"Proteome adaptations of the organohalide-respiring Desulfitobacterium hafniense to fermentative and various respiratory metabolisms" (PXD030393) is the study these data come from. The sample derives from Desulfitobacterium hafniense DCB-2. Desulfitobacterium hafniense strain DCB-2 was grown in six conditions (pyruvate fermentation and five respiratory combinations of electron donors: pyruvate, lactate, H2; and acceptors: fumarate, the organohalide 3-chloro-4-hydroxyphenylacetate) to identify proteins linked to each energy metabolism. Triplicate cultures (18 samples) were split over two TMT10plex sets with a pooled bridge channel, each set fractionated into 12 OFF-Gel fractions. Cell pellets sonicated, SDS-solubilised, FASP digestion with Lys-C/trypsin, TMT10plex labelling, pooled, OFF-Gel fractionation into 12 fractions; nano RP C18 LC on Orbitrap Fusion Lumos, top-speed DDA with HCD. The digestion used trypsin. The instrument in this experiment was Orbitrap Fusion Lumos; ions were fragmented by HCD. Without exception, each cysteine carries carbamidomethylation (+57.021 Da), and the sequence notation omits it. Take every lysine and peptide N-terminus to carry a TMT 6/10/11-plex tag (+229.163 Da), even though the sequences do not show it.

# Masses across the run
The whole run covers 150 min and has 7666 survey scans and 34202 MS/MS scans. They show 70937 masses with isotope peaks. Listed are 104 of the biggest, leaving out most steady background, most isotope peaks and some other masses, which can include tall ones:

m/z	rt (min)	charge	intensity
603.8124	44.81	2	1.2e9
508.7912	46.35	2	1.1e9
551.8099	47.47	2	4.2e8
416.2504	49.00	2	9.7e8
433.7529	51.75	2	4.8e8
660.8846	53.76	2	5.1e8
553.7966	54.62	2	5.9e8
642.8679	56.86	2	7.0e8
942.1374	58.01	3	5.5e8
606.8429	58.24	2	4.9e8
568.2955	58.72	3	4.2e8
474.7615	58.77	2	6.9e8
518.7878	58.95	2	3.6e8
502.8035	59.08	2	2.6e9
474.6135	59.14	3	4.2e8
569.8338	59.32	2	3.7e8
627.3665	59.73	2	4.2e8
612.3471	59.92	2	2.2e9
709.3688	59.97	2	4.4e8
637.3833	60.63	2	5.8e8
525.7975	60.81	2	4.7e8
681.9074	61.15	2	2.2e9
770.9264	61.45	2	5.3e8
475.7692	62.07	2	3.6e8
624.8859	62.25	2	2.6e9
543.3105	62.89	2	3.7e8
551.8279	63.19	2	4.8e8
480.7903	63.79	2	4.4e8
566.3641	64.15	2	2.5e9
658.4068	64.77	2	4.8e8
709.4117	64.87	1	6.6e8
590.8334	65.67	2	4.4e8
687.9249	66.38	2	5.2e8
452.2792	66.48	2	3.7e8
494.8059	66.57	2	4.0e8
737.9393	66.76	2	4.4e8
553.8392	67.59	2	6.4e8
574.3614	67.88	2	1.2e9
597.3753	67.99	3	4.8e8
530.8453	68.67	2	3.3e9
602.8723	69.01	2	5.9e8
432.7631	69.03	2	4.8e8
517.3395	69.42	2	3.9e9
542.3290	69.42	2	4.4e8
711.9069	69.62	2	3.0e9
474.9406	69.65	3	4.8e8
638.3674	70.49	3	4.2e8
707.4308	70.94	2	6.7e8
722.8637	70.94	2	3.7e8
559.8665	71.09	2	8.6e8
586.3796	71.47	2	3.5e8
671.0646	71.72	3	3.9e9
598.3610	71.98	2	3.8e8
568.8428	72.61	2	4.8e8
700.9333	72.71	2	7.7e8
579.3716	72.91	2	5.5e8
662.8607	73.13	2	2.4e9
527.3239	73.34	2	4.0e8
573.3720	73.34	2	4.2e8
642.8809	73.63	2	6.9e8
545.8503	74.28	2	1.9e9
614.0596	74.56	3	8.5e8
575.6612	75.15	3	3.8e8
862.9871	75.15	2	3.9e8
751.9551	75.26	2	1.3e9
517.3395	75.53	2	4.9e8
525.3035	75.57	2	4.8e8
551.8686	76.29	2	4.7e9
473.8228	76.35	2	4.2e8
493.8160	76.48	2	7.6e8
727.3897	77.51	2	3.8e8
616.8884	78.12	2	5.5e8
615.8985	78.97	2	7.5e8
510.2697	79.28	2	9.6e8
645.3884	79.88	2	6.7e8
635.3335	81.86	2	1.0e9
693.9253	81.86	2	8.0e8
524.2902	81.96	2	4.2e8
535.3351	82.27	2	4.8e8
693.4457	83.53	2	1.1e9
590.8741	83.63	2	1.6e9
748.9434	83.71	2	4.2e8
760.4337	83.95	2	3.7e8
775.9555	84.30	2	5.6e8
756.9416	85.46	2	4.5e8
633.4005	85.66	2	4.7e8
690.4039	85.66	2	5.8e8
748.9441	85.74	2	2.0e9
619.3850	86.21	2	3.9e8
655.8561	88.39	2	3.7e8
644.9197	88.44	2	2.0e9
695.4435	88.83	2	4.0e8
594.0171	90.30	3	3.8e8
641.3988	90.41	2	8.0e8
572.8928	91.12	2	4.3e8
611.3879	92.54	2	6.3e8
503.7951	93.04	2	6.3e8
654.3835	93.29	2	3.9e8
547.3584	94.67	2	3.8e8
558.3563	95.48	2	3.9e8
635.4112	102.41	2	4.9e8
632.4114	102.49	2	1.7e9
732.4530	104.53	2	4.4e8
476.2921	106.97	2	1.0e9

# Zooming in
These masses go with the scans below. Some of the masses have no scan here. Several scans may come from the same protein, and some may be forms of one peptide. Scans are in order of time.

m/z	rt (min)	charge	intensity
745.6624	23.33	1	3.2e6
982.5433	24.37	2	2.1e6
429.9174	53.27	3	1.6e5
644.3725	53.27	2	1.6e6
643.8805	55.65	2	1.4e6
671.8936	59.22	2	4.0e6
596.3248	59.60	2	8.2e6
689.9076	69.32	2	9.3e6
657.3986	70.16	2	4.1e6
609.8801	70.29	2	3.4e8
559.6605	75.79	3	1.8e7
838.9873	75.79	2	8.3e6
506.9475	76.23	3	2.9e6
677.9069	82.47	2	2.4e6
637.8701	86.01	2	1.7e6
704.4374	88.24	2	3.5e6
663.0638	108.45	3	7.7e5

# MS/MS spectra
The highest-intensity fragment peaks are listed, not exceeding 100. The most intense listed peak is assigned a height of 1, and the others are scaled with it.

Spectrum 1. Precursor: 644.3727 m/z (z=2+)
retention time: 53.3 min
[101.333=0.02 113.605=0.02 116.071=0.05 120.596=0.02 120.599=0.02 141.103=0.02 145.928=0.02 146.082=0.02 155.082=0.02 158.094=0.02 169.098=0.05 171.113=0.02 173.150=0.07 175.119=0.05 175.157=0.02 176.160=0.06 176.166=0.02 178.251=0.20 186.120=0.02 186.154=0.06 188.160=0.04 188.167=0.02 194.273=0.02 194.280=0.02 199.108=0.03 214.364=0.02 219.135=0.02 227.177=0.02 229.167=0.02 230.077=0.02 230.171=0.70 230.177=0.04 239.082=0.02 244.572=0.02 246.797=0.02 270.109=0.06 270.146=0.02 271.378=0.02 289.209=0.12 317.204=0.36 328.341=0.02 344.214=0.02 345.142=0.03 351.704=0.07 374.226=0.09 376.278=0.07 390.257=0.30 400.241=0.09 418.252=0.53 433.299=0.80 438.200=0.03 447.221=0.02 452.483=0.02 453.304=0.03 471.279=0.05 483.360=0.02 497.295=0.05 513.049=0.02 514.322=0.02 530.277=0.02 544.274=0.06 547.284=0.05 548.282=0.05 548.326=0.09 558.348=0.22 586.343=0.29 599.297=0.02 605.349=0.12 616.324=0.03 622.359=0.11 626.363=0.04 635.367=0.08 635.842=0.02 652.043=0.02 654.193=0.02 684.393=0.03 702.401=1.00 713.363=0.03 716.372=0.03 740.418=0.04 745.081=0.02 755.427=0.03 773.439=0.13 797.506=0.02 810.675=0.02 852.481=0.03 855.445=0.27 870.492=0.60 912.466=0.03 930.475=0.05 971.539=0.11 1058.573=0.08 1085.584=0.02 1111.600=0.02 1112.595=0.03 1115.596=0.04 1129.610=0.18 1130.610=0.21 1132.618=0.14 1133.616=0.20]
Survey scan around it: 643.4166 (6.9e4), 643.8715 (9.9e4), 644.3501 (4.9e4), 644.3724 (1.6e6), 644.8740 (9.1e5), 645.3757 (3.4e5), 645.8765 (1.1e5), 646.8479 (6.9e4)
Assignment: STPAPGDGK
ID confidence: near certain
Alternative assignments: nothing close
Protein: Uncharacterized protein (Dhaf_3035, B8FZZ7)
Identified fragments:
| m/z | ion |
|---|---|
| 702.401 | y5 |
| 433.299 | y2 |
| 230.171 | tag ion |
| 870.492 | y7 |
| 418.252 | b2 |
| 317.204 | b1 |
| 390.257 | a2 |
| 586.343 | b4 |
| 855.445 | b7 |
| 558.348 | a4 |
| 773.439 | y6 |
| 605.349 | y4 |
| 289.209 | a1 |
| 971.539 | y8 |
| 400.241 | b2-H2O |
| 548.326 | y3 |
| 635.367 | p-H2O^2 |
| 376.278 | y1 |
| 351.704 | y5^2 |
| 270.109 | internal PGD |
| 497.295 | b3-H2O |
| 169.098 | internal PA |
| 740.418 | b6 |
| 684.393 | y5-H2O |
| 852.481 | y7-H2O |
| 912.466 | b8 |
| 199.108 | internal TP |
| 755.427 | y6-H2O |
| 438.200 | internal PAPGD |
| 270.146 | internal TPA |
| 155.082 | internal PG |
| 141.103 | internal PA-CO |
| 171.113 | internal TP-CO |
| 230.077 | internal GDG |

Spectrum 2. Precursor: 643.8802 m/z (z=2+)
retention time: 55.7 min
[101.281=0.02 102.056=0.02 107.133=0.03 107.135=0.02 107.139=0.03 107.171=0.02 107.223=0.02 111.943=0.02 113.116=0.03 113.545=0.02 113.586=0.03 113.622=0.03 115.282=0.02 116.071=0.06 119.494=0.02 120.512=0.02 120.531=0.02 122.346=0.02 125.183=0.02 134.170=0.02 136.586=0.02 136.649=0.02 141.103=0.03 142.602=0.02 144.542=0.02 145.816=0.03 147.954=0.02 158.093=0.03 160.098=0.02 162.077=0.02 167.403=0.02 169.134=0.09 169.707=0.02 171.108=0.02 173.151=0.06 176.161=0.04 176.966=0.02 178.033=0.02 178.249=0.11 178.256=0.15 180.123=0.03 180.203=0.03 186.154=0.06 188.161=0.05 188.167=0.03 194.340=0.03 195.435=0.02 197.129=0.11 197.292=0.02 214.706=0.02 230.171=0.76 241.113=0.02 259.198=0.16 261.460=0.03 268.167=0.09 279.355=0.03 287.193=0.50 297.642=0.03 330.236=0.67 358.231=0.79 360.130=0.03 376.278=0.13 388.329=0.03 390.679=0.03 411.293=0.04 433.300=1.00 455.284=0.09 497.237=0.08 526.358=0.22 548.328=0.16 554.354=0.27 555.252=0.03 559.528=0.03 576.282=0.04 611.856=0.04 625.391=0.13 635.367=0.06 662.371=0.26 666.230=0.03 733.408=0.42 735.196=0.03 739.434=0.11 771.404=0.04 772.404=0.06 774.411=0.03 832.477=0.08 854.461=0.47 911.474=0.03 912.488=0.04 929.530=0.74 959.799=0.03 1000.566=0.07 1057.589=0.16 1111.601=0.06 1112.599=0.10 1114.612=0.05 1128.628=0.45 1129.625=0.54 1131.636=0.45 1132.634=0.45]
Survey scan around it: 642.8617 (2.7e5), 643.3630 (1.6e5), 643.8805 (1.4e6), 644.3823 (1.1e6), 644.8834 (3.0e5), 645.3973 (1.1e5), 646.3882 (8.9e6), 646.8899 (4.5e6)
Assignment: GAPVANDGK
ID confidence: near certain
Alternative assignments: nothing close
Protein: Uncharacterized protein (Dhaf_3035, B8FZZ7)
Identified fragments:
| m/z | ion |
|---|---|
| 433.300 | y2 |
| 358.231 | b2 |
| 230.171 | tag ion |
| 929.530 | y7 |
| 330.236 | a2 |
| 287.193 | b1 |
| 854.461 | b7 |
| 733.408 | y5 |
| 554.354 | b4 |
| 662.371 | y4 |
| 526.358 | a4 |
| 548.328 | y3 |
| 259.198 | a1 |
| 625.391 | b5 |
| 376.278 | y1 |
| 739.434 | b6 |
| 197.129 | internal PV |
| 455.284 | b3 |
| 268.167 | internal APV |
| 169.134 | internal PV-CO |
| 832.477 | y6 |
| 497.237 | internal PVAND |
| 1000.566 | y8 |
| 635.367 | p-NH3^2 |

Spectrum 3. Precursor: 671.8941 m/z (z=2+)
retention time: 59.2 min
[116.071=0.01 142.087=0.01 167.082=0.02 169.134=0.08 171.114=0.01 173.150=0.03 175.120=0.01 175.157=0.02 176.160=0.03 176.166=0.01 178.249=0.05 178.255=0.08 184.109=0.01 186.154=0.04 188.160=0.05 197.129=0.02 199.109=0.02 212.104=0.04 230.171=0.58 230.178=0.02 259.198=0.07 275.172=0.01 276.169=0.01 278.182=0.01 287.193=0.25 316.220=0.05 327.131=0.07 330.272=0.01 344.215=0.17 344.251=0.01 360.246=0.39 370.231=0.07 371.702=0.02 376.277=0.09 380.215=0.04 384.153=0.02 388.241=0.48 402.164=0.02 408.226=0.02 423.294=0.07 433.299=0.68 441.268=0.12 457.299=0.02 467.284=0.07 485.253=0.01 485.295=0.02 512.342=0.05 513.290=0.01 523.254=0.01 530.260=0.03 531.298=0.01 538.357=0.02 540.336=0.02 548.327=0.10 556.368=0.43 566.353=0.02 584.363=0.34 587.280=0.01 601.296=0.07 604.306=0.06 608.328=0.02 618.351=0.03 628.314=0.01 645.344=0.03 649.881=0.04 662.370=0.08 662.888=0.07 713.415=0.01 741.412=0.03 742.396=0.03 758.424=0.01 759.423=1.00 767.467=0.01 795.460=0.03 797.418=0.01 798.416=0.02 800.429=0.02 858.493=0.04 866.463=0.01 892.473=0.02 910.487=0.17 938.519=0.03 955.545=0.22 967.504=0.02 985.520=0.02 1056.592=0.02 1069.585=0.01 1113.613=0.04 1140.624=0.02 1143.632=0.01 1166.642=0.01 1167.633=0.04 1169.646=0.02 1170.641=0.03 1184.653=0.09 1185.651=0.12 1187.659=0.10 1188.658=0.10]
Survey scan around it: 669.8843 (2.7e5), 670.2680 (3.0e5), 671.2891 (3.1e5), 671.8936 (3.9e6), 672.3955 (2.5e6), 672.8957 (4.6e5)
Assignment: GTPVPNDGK
ID confidence: near certain
Alternative assignments: nothing close
Protein: Uncharacterized protein (Dhaf_3035, B8FZZ7)
Identified fragments:
| m/z | ion |
|---|---|
| 759.423 | y5 |
| 433.299 | y2 |
| 230.171 | tag ion |
| 388.241 | b2 |
| 556.368 | a4 |
| 360.246 | a2 |
| 584.363 | b4 |
| 287.193 | b1 |
| 955.545 | y7 |
| 910.487 | b7 |
| 548.327 | y3 |
| 376.277 | y1 |
| 662.370 | y4 |
| 169.134 | internal PV-CO |
| 327.131 | internal PND |
| 370.231 | b2-H2O |
| 259.198 | a1 |
| 467.284 | b3-H2O |
| 662.888 | p-H2O^2 |
| 212.104 | internal PN |
| 858.493 | y6 |
| 380.215 | y5^2 |
| 742.396 | y5-NH3 |
| 741.412 | y5-H2O |
| 938.519 | y7-NH3 |
| 645.344 | y4-NH3 |
| 795.460 | b6 |
| 197.129 | internal PV |
| 485.295 | b3 |
| 199.109 | internal TP |
| 892.473 | b7-H2O |
| 967.504 | b8 |
| 566.353 | b4-H2O |
| 1056.592 | y8 |
| 384.153 | internal PNDG |
| 457.299 | a3 |
| 371.702 | y5-NH3^2 |
| 408.226 | internal PVPN |
| 767.467 | a6 |
| 184.109 | internal PN-CO |
| 171.114 | internal TP-CO |
| 523.254 | internal PVPND |
| 531.298 | y3-NH3 |

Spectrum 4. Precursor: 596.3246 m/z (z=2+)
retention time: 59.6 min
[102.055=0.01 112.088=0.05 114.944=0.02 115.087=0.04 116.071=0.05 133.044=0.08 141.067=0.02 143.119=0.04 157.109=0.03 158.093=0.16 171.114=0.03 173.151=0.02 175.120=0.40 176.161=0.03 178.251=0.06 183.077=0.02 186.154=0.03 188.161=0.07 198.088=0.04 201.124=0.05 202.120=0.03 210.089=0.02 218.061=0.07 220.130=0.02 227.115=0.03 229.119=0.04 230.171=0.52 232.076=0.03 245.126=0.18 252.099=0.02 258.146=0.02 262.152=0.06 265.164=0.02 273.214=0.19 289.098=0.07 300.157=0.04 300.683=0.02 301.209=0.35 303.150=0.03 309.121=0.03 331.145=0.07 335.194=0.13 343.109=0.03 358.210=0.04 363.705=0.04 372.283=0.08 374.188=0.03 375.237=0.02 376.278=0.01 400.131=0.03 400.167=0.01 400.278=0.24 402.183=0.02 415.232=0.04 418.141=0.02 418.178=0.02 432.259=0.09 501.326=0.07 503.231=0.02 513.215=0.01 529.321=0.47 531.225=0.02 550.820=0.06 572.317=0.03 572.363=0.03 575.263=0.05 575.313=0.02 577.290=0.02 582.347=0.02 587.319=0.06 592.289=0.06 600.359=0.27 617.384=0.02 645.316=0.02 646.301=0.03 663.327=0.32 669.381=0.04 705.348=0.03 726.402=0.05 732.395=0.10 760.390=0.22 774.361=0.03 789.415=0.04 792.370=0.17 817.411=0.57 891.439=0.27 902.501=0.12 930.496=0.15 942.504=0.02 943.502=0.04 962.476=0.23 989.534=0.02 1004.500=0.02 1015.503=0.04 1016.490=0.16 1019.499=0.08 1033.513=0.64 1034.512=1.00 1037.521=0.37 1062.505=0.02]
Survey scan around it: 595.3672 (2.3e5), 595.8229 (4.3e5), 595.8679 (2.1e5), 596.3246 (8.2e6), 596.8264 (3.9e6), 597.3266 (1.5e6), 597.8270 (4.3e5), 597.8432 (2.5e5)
Assignment: AVEACGLSR
ID confidence: near certain
Alternative assignments: nothing close
Protein: D-alanine--D-alanine ligase (ddl, B8FWD5)
Identified fragments:
| m/z | ion |
|---|---|
| 817.411 | b6 |
| 230.171 | tag ion |
| 529.321 | b3 |
| 175.120 | y1 |
| 301.209 | b1 |
| 663.327 | y6 |
| 600.359 | b4 |
| 891.439 | y8 |
| 400.278 | b2 |
| 760.390 | b5 |
| 273.214 | a1 |
| 245.126 | y2-NH3 |
| 792.370 | y7 |
| 158.093 | y1-NH3 |
| 930.496 | b7 |
| 902.501 | a7 |
| 732.395 | a5 |
| 432.259 | y4 |
| 133.044 | imm. C(cam) |
| 372.283 | a2 |
| 289.098 | internal ACG |
| 501.326 | a3 |
| 331.145 | internal CGL |
| 218.061 | internal CG |
| 587.319 | p-H2O^2 |
| 262.152 | y2 |
| 592.289 | y5 |
| 575.263 | y5-NH3 |
| 112.088 | imm. R-NH3 |
| 201.124 | internal LS |
| 229.119 | internal VE |
| 143.119 | internal GL-CO |
| 300.157 | internal VEA |
| 358.210 | y3-NH3 |
| 415.232 | y4-NH3 |
| 789.415 | a6 |
| 572.363 | a4 |
| 774.361 | y7-H2O |
| 171.114 | internal GL |
| 646.301 | y6-NH3 |
| 157.109 | y1-H2O |
| 232.076 | internal AC |
| 375.237 | y3 |
| 258.146 | internal GLS |
| 582.347 | b4-H2O |
| 418.178 | internal CGLS |
| 645.316 | y6-H2O |
| 418.141 | internal EACG |
| 402.183 | internal ACGL |
| 102.055 | imm. E |

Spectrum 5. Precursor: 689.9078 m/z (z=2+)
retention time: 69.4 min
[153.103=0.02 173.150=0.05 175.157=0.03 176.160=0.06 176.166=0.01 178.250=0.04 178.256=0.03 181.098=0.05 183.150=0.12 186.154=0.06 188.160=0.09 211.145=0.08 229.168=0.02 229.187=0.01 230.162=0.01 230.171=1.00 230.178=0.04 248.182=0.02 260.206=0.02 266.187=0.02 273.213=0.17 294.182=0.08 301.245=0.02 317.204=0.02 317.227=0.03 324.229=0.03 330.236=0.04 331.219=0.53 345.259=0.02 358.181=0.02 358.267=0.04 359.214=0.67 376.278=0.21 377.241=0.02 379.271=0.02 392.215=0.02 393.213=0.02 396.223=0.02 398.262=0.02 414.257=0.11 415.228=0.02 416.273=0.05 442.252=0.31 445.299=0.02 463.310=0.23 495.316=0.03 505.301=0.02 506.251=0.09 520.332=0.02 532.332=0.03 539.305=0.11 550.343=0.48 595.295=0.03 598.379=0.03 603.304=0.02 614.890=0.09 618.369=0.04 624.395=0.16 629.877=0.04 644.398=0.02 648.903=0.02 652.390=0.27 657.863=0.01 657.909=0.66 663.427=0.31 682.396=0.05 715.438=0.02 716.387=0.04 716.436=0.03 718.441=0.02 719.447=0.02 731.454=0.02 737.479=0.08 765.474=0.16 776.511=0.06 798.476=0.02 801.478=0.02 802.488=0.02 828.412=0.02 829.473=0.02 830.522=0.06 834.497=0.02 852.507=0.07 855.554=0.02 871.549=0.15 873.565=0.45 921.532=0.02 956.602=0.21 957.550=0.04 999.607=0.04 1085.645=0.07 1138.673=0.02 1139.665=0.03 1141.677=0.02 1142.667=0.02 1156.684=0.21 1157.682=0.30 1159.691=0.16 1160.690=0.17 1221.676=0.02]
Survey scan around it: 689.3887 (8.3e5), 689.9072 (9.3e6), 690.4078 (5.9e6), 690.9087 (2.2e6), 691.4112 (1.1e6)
Assignment: EM(+15.99)PIISSK
ID confidence: near certain
Alternative assignments: nothing close
Protein: NADPH-dependent FMN reductase (Dhaf_2588, B8FVA6)
Identified fragments:
| m/z | ion |
|---|---|
| 230.171 | tag ion |
| 359.214 | b1 |
| 657.909 | p-CH4SO^2 |
| 331.219 | a1 |
| 550.343 | y3 |
| 873.565 | y6 |
| 442.252 | b2-CH4SO |
| 663.427 | y4 |
| 652.390 | b4-CH4SO |
| 463.310 | y2 |
| 956.602 | y7-CH4SO |
| 376.278 | y1 |
| 765.474 | b5-CH4SO |
| 539.305 | b3-CH4SO |
| 506.251 | b2 |
| 852.507 | b6-CH4SO |
| 776.511 | y5 |
| 358.267 | y1-H2O |
| 716.387 | b4 |
| 532.332 | y3-H2O |
| 324.229 | internal PII |
| 855.554 | y6-H2O |
| 801.478 | a5 |
| 829.473 | b5 |
| 358.181 | internal M(+15.99)PI |
| 445.299 | y2-H2O |
| 603.304 | b3 |

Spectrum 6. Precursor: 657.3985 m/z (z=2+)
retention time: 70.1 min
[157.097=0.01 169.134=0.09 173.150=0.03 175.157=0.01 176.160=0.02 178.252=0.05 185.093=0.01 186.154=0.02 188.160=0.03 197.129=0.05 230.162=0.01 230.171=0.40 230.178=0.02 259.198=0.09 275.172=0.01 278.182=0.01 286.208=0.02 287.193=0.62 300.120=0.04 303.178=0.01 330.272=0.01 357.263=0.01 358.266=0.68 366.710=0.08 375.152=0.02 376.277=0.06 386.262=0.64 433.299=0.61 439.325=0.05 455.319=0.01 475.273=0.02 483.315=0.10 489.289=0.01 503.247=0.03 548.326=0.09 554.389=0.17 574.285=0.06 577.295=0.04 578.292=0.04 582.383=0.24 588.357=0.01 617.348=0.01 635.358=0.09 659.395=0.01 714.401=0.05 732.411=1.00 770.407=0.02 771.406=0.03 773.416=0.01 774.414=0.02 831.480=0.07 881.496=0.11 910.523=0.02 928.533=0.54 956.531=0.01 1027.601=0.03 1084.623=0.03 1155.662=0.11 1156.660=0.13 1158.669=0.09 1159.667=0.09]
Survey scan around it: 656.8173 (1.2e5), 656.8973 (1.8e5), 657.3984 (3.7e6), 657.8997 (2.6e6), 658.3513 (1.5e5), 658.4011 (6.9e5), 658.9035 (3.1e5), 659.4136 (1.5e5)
Assignment: GVPVPSDGK
ID confidence: near certain
Alternative assignments: nothing close
Protein: Uncharacterized protein (Dhaf_3035, B8FZZ7)
Identified fragments:
| m/z | ion |
|---|---|
| 732.411 | y5 |
| 358.266 | a2 |
| 386.262 | b2 |
| 287.193 | b1 |
| 433.299 | y2 |
| 928.533 | y7 |
| 230.171 | tag ion |
| 582.383 | b4 |
| 554.389 | a4 |
| 881.496 | b7 |
| 483.315 | b3 |
| 259.198 | a1 |
| 548.326 | y3 |
| 635.358 | y4 |
| 169.134 | internal VP-CO |
| 366.710 | y5^2 |
| 831.480 | y6 |
| 376.277 | y1 |
| 197.129 | internal VP |
| 714.401 | y5-H2O |
| 300.120 | internal PSD |
| 1027.601 | y8 |
| 910.523 | y7-H2O |
| 185.093 | internal PS |
| 455.319 | a3 |
| 157.097 | internal PS-CO |
| 617.348 | y4-H2O |

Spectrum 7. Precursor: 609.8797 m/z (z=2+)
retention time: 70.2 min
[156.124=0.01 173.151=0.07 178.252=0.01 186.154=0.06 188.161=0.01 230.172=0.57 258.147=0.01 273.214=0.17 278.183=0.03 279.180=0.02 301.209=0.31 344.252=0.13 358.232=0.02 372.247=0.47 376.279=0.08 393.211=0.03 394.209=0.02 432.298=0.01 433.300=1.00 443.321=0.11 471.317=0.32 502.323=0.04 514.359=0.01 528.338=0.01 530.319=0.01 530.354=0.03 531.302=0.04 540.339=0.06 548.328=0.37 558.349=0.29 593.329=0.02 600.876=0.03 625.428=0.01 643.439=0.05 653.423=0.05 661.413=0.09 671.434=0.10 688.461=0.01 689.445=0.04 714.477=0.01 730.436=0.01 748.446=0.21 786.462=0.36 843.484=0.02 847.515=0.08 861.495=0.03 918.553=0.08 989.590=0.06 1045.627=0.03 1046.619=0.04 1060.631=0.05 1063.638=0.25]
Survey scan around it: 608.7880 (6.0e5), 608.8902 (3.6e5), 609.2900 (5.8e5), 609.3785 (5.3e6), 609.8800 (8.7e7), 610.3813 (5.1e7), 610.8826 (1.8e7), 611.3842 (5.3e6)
Assignment: QISLDGK
ID confidence: likely
Alternative assignments: nothing close
Identified fragments:
| m/z | ion |
|---|---|
| 433.300 | y2 |
| 230.172 | tag ion |
| 548.328 | y3 |
| 786.462 | b5 |
| 471.317 | b2 |
| 558.349 | b3 |
| 748.446 | y5 |
| 443.321 | a2 |
| 671.434 | b4 |
| 661.413 | y4 |
| 376.279 | y1 |
| 540.339 | b3-H2O |
| 643.439 | a4 |
| 653.423 | b4-H2O |
| 531.302 | y3-NH3 |
| 530.354 | a3 |
| 600.876 | p-H2O^2 |
| 843.484 | b6 |
| 358.232 | b1 |
| 730.436 | y5-H2O |
| 530.319 | y3-H2O |

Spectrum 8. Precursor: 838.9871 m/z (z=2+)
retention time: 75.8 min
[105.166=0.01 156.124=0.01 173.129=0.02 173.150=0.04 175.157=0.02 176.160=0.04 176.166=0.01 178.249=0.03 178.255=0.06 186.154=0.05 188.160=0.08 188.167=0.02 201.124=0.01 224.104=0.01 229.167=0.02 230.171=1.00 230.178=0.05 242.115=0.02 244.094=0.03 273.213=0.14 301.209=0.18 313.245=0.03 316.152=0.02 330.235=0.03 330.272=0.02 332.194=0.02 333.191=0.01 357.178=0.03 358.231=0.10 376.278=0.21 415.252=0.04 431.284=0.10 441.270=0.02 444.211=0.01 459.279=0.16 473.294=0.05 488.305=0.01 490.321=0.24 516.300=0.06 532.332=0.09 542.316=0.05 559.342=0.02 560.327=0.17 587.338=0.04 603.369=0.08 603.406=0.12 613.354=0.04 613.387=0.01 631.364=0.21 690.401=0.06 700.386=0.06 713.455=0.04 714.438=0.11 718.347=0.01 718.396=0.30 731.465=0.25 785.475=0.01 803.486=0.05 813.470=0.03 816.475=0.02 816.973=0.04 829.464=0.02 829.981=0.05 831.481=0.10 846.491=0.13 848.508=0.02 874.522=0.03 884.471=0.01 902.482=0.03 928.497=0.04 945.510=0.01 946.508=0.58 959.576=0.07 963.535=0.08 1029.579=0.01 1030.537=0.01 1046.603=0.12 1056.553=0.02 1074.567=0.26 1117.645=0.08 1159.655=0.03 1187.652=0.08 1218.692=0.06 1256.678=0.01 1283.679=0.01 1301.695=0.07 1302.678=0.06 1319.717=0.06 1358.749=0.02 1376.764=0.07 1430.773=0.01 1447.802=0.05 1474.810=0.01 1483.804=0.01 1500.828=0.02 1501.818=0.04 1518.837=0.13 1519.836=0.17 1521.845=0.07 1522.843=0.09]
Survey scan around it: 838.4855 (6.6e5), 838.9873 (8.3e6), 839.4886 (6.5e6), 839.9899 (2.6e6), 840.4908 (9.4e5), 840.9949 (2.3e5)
Assignment: AGTTASLDQLNK
ID confidence: near certain
Alternative assignments: nothing close
Protein: NADPH-dependent FMN reductase (Dhaf_2588, B8FVA6)
Identified fragments:
| m/z | ion |
|---|---|
| 230.171 | tag ion |
| 946.508 | b8 |
| 718.396 | b6 |
| 1074.567 | b9 |
| 731.465 | y4 |
| 490.321 | y2 |
| 376.278 | y1 |
| 631.364 | b5 |
| 301.209 | b1 |
| 560.327 | b4 |
| 459.279 | b3 |
| 273.213 | a1 |
| 846.491 | y5 |
| 603.406 | y3 |
| 1046.603 | y7 |
| 714.438 | y4-NH3 |
| 431.284 | a3 |
| 831.481 | b7 |
| 358.231 | b2 |
| 532.332 | a4 |
| 1187.652 | b10 |
| 603.369 | a5 |
| 1117.645 | y8 |
| 1301.695 | b11 |
| 1376.764 | y11 |
| 959.576 | y6 |
| 700.386 | b6-H2O |
| 690.401 | a6 |
| 1218.692 | y9 |
| 473.294 | y2-NH3 |
| 829.981 | p-H2O^2 |
| 803.486 | a7 |
| 542.316 | b4-H2O |
| 713.455 | y4-H2O |
| 928.497 | b8-H2O |
| 613.354 | b5-H2O |
| 244.094 | internal DQ |
| 813.470 | b7-H2O |
| 1159.655 | a10 |
| 357.178 | internal LDQ |
| 330.235 | a2 |
| 316.152 | internal SLD |
| 1056.553 | b9-H2O |
| 173.129 | internal SL-CO |
| 441.270 | b3-H2O |
| 829.464 | y5-NH3 |
| 1358.749 | y11-H2O |
| 201.124 | internal SL |
| 444.211 | internal SLDQ |
| 1283.679 | b11-H2O |
| 1029.579 | y7-NH3 |

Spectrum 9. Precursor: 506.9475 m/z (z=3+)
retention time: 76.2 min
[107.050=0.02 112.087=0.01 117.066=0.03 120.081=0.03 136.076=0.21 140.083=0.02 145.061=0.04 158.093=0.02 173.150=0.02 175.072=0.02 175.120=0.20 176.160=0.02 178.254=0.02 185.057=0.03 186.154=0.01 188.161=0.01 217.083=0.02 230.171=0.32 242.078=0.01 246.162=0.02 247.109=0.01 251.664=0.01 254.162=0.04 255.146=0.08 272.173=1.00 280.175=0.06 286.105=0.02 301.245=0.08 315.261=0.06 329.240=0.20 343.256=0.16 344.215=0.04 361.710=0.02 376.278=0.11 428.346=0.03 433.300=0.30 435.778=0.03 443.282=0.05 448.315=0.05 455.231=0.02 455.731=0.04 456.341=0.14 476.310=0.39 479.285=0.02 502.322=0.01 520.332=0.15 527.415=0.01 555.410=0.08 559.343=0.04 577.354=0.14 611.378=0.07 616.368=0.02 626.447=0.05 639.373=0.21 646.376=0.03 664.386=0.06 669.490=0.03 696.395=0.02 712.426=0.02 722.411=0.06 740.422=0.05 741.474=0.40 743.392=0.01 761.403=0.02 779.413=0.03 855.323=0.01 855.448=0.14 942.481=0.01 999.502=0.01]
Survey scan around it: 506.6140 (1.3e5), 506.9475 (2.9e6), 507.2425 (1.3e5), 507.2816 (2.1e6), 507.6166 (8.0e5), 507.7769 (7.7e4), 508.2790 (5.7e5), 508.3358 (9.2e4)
Assignment: VFYTDSGSGK
ID confidence: near certain
Alternative assignments: nothing close
Protein: NADPH-dependent FMN reductase (Dhaf_2588, B8FVA6)
Identified fragments:
| m/z | ion |
|---|---|
| 476.310 | b2 |
| 230.171 | tag ion |
| 433.300 | y2 |
| 136.076 | imm. Y |
| 639.373 | b3 |
| 329.240 | b1 |
| 520.332 | y3 |
| 577.354 | y4 |
| 855.448 | b5 |
| 376.278 | y1 |
| 301.245 | a1 |
| 611.378 | a3 |
| 664.386 | y5 |
| 280.175 | y4-H2O^2 |
| 722.411 | b4-H2O |
| 448.315 | a2 |
| 740.422 | b4 |
| 559.343 | y4-H2O |
| 145.061 | internal SG |
| 646.376 | y5-H2O |
| 779.413 | y6 |
| 117.066 | internal SG-CO |
| 120.081 | imm. F |
| 217.083 | internal TD |
| 761.403 | y6-H2O |
| 712.426 | a4 |
| 502.322 | y3-H2O |
| 942.481 | b6 |
| 251.664 | y3-H2O^2 |
| 999.502 | b7 |

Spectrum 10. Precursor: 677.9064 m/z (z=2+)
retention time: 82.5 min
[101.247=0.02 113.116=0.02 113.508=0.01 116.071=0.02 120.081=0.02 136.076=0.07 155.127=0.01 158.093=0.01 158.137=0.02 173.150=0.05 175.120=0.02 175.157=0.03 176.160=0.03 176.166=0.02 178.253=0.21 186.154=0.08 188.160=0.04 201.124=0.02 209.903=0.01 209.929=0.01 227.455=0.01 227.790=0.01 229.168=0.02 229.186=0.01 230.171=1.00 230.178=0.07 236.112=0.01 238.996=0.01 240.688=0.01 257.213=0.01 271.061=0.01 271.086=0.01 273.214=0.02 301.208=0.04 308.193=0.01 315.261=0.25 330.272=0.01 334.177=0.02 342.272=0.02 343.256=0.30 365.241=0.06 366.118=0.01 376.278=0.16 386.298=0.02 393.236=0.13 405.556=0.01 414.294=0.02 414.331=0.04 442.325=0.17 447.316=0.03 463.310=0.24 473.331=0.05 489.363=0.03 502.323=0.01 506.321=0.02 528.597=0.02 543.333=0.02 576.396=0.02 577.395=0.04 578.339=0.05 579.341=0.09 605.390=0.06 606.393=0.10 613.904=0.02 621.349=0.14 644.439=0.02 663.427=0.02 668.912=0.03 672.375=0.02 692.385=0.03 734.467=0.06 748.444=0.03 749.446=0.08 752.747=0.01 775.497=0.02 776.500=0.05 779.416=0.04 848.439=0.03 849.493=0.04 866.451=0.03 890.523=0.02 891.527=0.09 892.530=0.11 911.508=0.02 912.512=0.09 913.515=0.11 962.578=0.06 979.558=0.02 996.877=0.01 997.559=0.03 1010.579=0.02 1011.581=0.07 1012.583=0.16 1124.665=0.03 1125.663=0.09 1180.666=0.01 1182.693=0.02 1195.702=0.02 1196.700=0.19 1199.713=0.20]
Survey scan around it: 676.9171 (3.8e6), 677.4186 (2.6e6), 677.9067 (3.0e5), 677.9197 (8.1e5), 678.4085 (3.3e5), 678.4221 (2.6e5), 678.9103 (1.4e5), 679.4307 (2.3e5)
Assignment: YIDASSLK
ID confidence: near certain
Alternative assignments: nothing close
Protein: Abortive phage infection protein C-terminal domain-containing protein (Dhaf_2826, B8FXD1)
Identified fragments:
| m/z | ion |
|---|---|
| 230.171 | tag ion |
| 376.278 | y1 |
| 621.349 | b3 |
| 393.236 | b1 |
| 136.076 | imm. Y |
| 734.467 | y5 |
| 962.578 | y7 |
| 365.241 | a1 |
| 779.416 | b5 |
| 849.493 | y6 |
| 848.439 | b6-H2O |
| 489.363 | y2 |
| 866.451 | b6 |
| 692.385 | b4 |
| 663.427 | y4 |
| 576.396 | y3 |
| 506.321 | b2 |

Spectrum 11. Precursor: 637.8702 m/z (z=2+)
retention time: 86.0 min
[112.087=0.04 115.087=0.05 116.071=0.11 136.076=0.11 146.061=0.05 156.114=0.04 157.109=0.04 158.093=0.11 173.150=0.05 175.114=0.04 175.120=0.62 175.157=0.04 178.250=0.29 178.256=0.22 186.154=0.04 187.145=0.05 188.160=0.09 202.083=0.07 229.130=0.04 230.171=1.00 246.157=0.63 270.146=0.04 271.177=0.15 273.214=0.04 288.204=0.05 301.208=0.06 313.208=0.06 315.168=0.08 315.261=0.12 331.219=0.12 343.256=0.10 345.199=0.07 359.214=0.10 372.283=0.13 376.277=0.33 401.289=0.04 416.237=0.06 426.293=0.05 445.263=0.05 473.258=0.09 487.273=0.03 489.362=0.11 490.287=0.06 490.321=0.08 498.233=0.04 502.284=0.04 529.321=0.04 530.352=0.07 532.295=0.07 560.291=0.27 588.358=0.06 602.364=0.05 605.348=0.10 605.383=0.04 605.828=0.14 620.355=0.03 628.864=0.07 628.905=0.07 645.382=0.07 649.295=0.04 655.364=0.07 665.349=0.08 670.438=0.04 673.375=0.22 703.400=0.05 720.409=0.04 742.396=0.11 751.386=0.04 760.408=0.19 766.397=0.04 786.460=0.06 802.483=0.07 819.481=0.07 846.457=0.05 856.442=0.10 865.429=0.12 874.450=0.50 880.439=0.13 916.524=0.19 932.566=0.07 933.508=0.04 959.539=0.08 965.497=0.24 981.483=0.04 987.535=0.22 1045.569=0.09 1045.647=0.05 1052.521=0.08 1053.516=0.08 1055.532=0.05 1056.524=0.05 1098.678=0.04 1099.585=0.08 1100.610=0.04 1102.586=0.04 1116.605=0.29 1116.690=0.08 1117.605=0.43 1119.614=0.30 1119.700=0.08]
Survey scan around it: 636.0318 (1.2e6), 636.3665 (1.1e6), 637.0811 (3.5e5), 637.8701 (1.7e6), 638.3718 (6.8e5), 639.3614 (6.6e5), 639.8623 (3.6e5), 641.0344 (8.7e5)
Assignment: ENSLSNLLR
ID confidence: near certain
Alternative assignments: nothing close
Protein: Uncharacterized protein (Dhaf_3035, B8FZZ7)
Identified fragments:
| m/z | ion |
|---|---|
| 230.171 | tag ion |
| 175.120 | y1 |
| 874.450 | b6 |
| 560.291 | b3 |
| 987.535 | b7 |
| 673.375 | b4 |
| 916.524 | y8 |
| 760.408 | b5 |
| 271.177 | y2-NH3 |
| 331.219 | a1 |
| 158.093 | y1-NH3 |
| 742.396 | b5-H2O |
| 856.442 | b6-H2O |
| 359.214 | b1 |
| 473.258 | b2 |
| 315.168 | internal NSL |
| 959.539 | a7 |
| 802.483 | y7 |
| 532.295 | a3 |
| 628.864 | p-H2O^2 |
| 655.364 | b4-H2O |
| 645.382 | a4 |
| 846.457 | a6 |
| 602.364 | y5 |
| 445.263 | a2 |
| 288.204 | y2 |
| 1100.610 | b8 |
| 112.087 | imm. R-NH3 |
| 401.289 | y3 |
| 157.109 | y1-H2O |

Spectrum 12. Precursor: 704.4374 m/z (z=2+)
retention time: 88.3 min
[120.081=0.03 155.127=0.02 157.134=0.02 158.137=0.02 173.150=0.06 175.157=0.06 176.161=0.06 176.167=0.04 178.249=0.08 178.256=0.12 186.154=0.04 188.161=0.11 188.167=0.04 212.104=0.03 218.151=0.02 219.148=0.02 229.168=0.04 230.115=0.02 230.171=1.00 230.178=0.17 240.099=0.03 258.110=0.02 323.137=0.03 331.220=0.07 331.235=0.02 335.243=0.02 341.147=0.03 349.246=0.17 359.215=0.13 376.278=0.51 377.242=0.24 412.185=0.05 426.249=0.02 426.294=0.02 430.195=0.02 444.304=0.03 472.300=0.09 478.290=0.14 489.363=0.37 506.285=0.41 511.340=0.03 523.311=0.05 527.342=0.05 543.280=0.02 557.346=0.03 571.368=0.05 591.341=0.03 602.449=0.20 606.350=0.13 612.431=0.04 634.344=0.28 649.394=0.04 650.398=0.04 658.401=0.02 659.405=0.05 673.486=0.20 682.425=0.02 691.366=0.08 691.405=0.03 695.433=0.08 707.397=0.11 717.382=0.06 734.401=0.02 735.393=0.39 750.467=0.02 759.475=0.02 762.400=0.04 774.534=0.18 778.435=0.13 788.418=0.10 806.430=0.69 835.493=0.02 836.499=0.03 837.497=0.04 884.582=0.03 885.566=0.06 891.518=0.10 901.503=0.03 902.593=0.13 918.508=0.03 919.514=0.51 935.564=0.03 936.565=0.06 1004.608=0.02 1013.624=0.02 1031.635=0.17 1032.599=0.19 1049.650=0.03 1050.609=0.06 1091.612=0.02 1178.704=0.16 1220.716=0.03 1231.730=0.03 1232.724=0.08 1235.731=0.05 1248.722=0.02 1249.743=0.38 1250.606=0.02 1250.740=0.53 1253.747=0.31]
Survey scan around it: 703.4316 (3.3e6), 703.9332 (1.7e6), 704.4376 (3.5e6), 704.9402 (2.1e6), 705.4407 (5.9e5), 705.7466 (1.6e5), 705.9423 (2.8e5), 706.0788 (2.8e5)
Assignment: FEQTAILK
ID confidence: near certain
Alternative assignments: nothing close
Protein: Abortive phage infection protein C-terminal domain-containing protein (Dhaf_2826, B8FXD1)
Identified fragments:
| m/z | ion |
|---|---|
| 230.171 | tag ion |
| 806.430 | b5 |
| 919.514 | b6 |
| 376.278 | y1 |
| 506.285 | b2 |
| 735.393 | b4 |
| 489.363 | y2 |
| 634.344 | b3 |
| 377.242 | b1 |
| 673.486 | y4 |
| 602.449 | y3 |
| 1032.599 | b7 |
| 774.534 | y5 |
| 349.246 | a1 |
| 1031.635 | y7 |
| 478.290 | a2 |
| 902.593 | y6 |
| 606.350 | a3 |
| 778.435 | a5 |
| 707.397 | a4 |
| 788.418 | b5-H2O |
| 891.518 | a6 |
| 695.433 | p-H2O^2 |
| 717.382 | b4-H2O |
| 885.566 | y6-NH3 |
| 240.099 | internal EQ-H2O |
| 120.081 | imm. F |
| 884.582 | y6-H2O |
| 212.104 | internal QT-H2O |
| 901.503 | b6-H2O |
| 258.110 | internal EQ |
| 430.195 | internal EQTA |
| 1004.608 | a7 |
| 1013.624 | y7-H2O |
| 230.115 | internal QT |
Another precursor seems to contribute: EIVSVCIK [z=2] - b2 472.300, b3 571.368, y3 649.394, b4 658.401, y5 835.493

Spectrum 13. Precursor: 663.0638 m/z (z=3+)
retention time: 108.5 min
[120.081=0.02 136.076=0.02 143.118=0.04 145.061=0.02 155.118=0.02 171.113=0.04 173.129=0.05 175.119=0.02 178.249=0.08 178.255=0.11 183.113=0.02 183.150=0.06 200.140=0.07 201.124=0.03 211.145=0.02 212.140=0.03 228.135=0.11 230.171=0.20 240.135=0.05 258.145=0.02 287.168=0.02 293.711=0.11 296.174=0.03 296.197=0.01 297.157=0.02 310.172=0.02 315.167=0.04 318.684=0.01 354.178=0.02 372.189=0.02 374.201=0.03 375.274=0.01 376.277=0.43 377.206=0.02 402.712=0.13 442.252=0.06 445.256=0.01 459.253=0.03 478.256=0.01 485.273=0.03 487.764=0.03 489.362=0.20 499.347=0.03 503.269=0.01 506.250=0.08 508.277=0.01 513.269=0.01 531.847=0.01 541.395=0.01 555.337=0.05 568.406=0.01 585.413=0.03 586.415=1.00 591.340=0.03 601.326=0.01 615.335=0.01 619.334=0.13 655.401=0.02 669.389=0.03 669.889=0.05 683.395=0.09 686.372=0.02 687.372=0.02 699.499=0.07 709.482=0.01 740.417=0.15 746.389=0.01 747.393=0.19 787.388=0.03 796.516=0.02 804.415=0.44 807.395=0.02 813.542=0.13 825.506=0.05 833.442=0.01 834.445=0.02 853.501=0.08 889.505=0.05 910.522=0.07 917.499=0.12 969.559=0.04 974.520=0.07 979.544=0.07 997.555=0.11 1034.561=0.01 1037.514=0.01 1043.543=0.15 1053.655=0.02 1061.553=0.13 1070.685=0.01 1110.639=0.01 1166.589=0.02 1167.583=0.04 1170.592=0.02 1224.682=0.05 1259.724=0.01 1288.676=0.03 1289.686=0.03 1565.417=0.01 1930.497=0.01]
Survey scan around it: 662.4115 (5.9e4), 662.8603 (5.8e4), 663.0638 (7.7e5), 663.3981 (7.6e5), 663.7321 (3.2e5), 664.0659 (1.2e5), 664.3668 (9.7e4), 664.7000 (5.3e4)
Assignment: M(+15.99)ELQGLGSINLPLK
ID confidence: near certain
Alternative assignments: nothing close
Protein: Uncharacterized protein (Dhaf_3035, B8FZZ7)
Identified fragments:
| m/z | ion |
|---|---|
| 586.415 | y3 |
| 804.415 | b5 |
| 376.277 | y1 |
| 489.362 | y2 |
| 230.171 | tag ion |
| 747.393 | b4 |
| 740.417 | b5-CH4SO |
| 1043.543 | b8-H2O |
| 619.334 | b3 |
| 813.542 | y5 |
| 1061.553 | b8 |
| 917.499 | b6 |
| 293.711 | y3^2 |
| 997.555 | b8-CH4SO |
| 228.135 | internal IN |
| 683.395 | b4-CH4SO |
| 506.250 | b2 |
| 853.501 | b6-CH4SO |
| 974.520 | b7 |
| 699.499 | y4 |
| 910.522 | b7-CH4SO |
| 200.140 | internal IN-CO |
| 183.150 | internal LP-CO |
| 442.252 | b2-CH4SO |
| 1224.682 | b10-CH4SO |
| 173.129 | internal SI-CO |
| 889.505 | a6 |
| 555.337 | b3-CH4SO |
| 240.135 | internal LGS-H2O |
| 171.113 | internal GL |
| 315.167 | internal SIN |
| 143.118 | internal GL-CO |
| 787.388 | b5-NH3 |
| 201.124 | internal SI |
| 1289.686 | b10+i |
| 591.340 | a3 |
| 1288.676 | b10 |
| 211.145 | internal LP |
| 796.516 | y5-NH3 |
| 297.157 | internal SIN-H2O |
| 258.145 | internal LGS |
| 183.113 | internal SI-H2O |
| 1053.655 | y8-NH3 |
| 377.206 | b1 |
| 372.189 | internal GSIN |
| 145.061 | internal GS |
| 1070.685 | y8 |
| 1110.639 | b9-CH4SO |
| 601.326 | b3-H2O |
| 478.256 | a2 |
| 568.406 | y3-H2O |

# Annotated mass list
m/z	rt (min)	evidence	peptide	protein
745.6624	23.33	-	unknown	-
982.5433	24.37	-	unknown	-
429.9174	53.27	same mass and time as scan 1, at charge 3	STPAPGDGK	Uncharacterized protein (B8FZZ7)
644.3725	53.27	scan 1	STPAPGDGK	Uncharacterized protein (B8FZZ7)
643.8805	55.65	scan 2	GAPVANDGK	Uncharacterized protein (B8FZZ7)
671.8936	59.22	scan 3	GTPVPNDGK	Uncharacterized protein (B8FZZ7)
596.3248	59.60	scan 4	AVEACGLSR	ddl
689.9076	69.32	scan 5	EM(+15.99)PIISSK	NADPH-dependent FMN reductase (B8FVA6)
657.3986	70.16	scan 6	GVPVPSDGK	Uncharacterized protein (B8FZZ7)
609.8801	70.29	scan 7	QISLDGK (uncertain)	-
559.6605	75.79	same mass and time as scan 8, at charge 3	AGTTASLDQLNK	NADPH-dependent FMN reductase (B8FVA6)
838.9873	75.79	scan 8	AGTTASLDQLNK	NADPH-dependent FMN reductase (B8FVA6)
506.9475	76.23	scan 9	VFYTDSGSGK	NADPH-dependent FMN reductase (B8FVA6)
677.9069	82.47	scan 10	YIDASSLK	Abortive phage infection protein C-terminal domain-containing protein (B8FXD1)
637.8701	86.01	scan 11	ENSLSNLLR	Uncharacterized protein (B8FZZ7)
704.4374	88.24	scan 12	FEQTAILK	Abortive phage infection protein C-terminal domain-containing protein (B8FXD1)
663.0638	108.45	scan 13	M(+15.99)ELQGLGSINLPLK	Uncharacterized protein (B8FZZ7)

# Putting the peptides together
- Scans 1, 2, 3, 6, 11 and 13: 6 peptides of Uncharacterized protein (Dhaf_3035, B8FZZ7). These scans cover residues 1-14, 105-113, 130-138, 148-156, 355-363 and 391-399 of its 676 residues.
- Scans 5, 8 and 9: 3 peptides of NADPH-dependent FMN reductase (Dhaf_2588, B8FVA6). These scans cover residues 100-109, 126-137 and 143-150 of its 210 residues.
- Scans 10 and 12: 2 peptides of Abortive phage infection protein C-terminal domain-containing protein (Dhaf_2826, B8FXD1). These scans cover residues 108-115 and 201-208 of its 659 residues.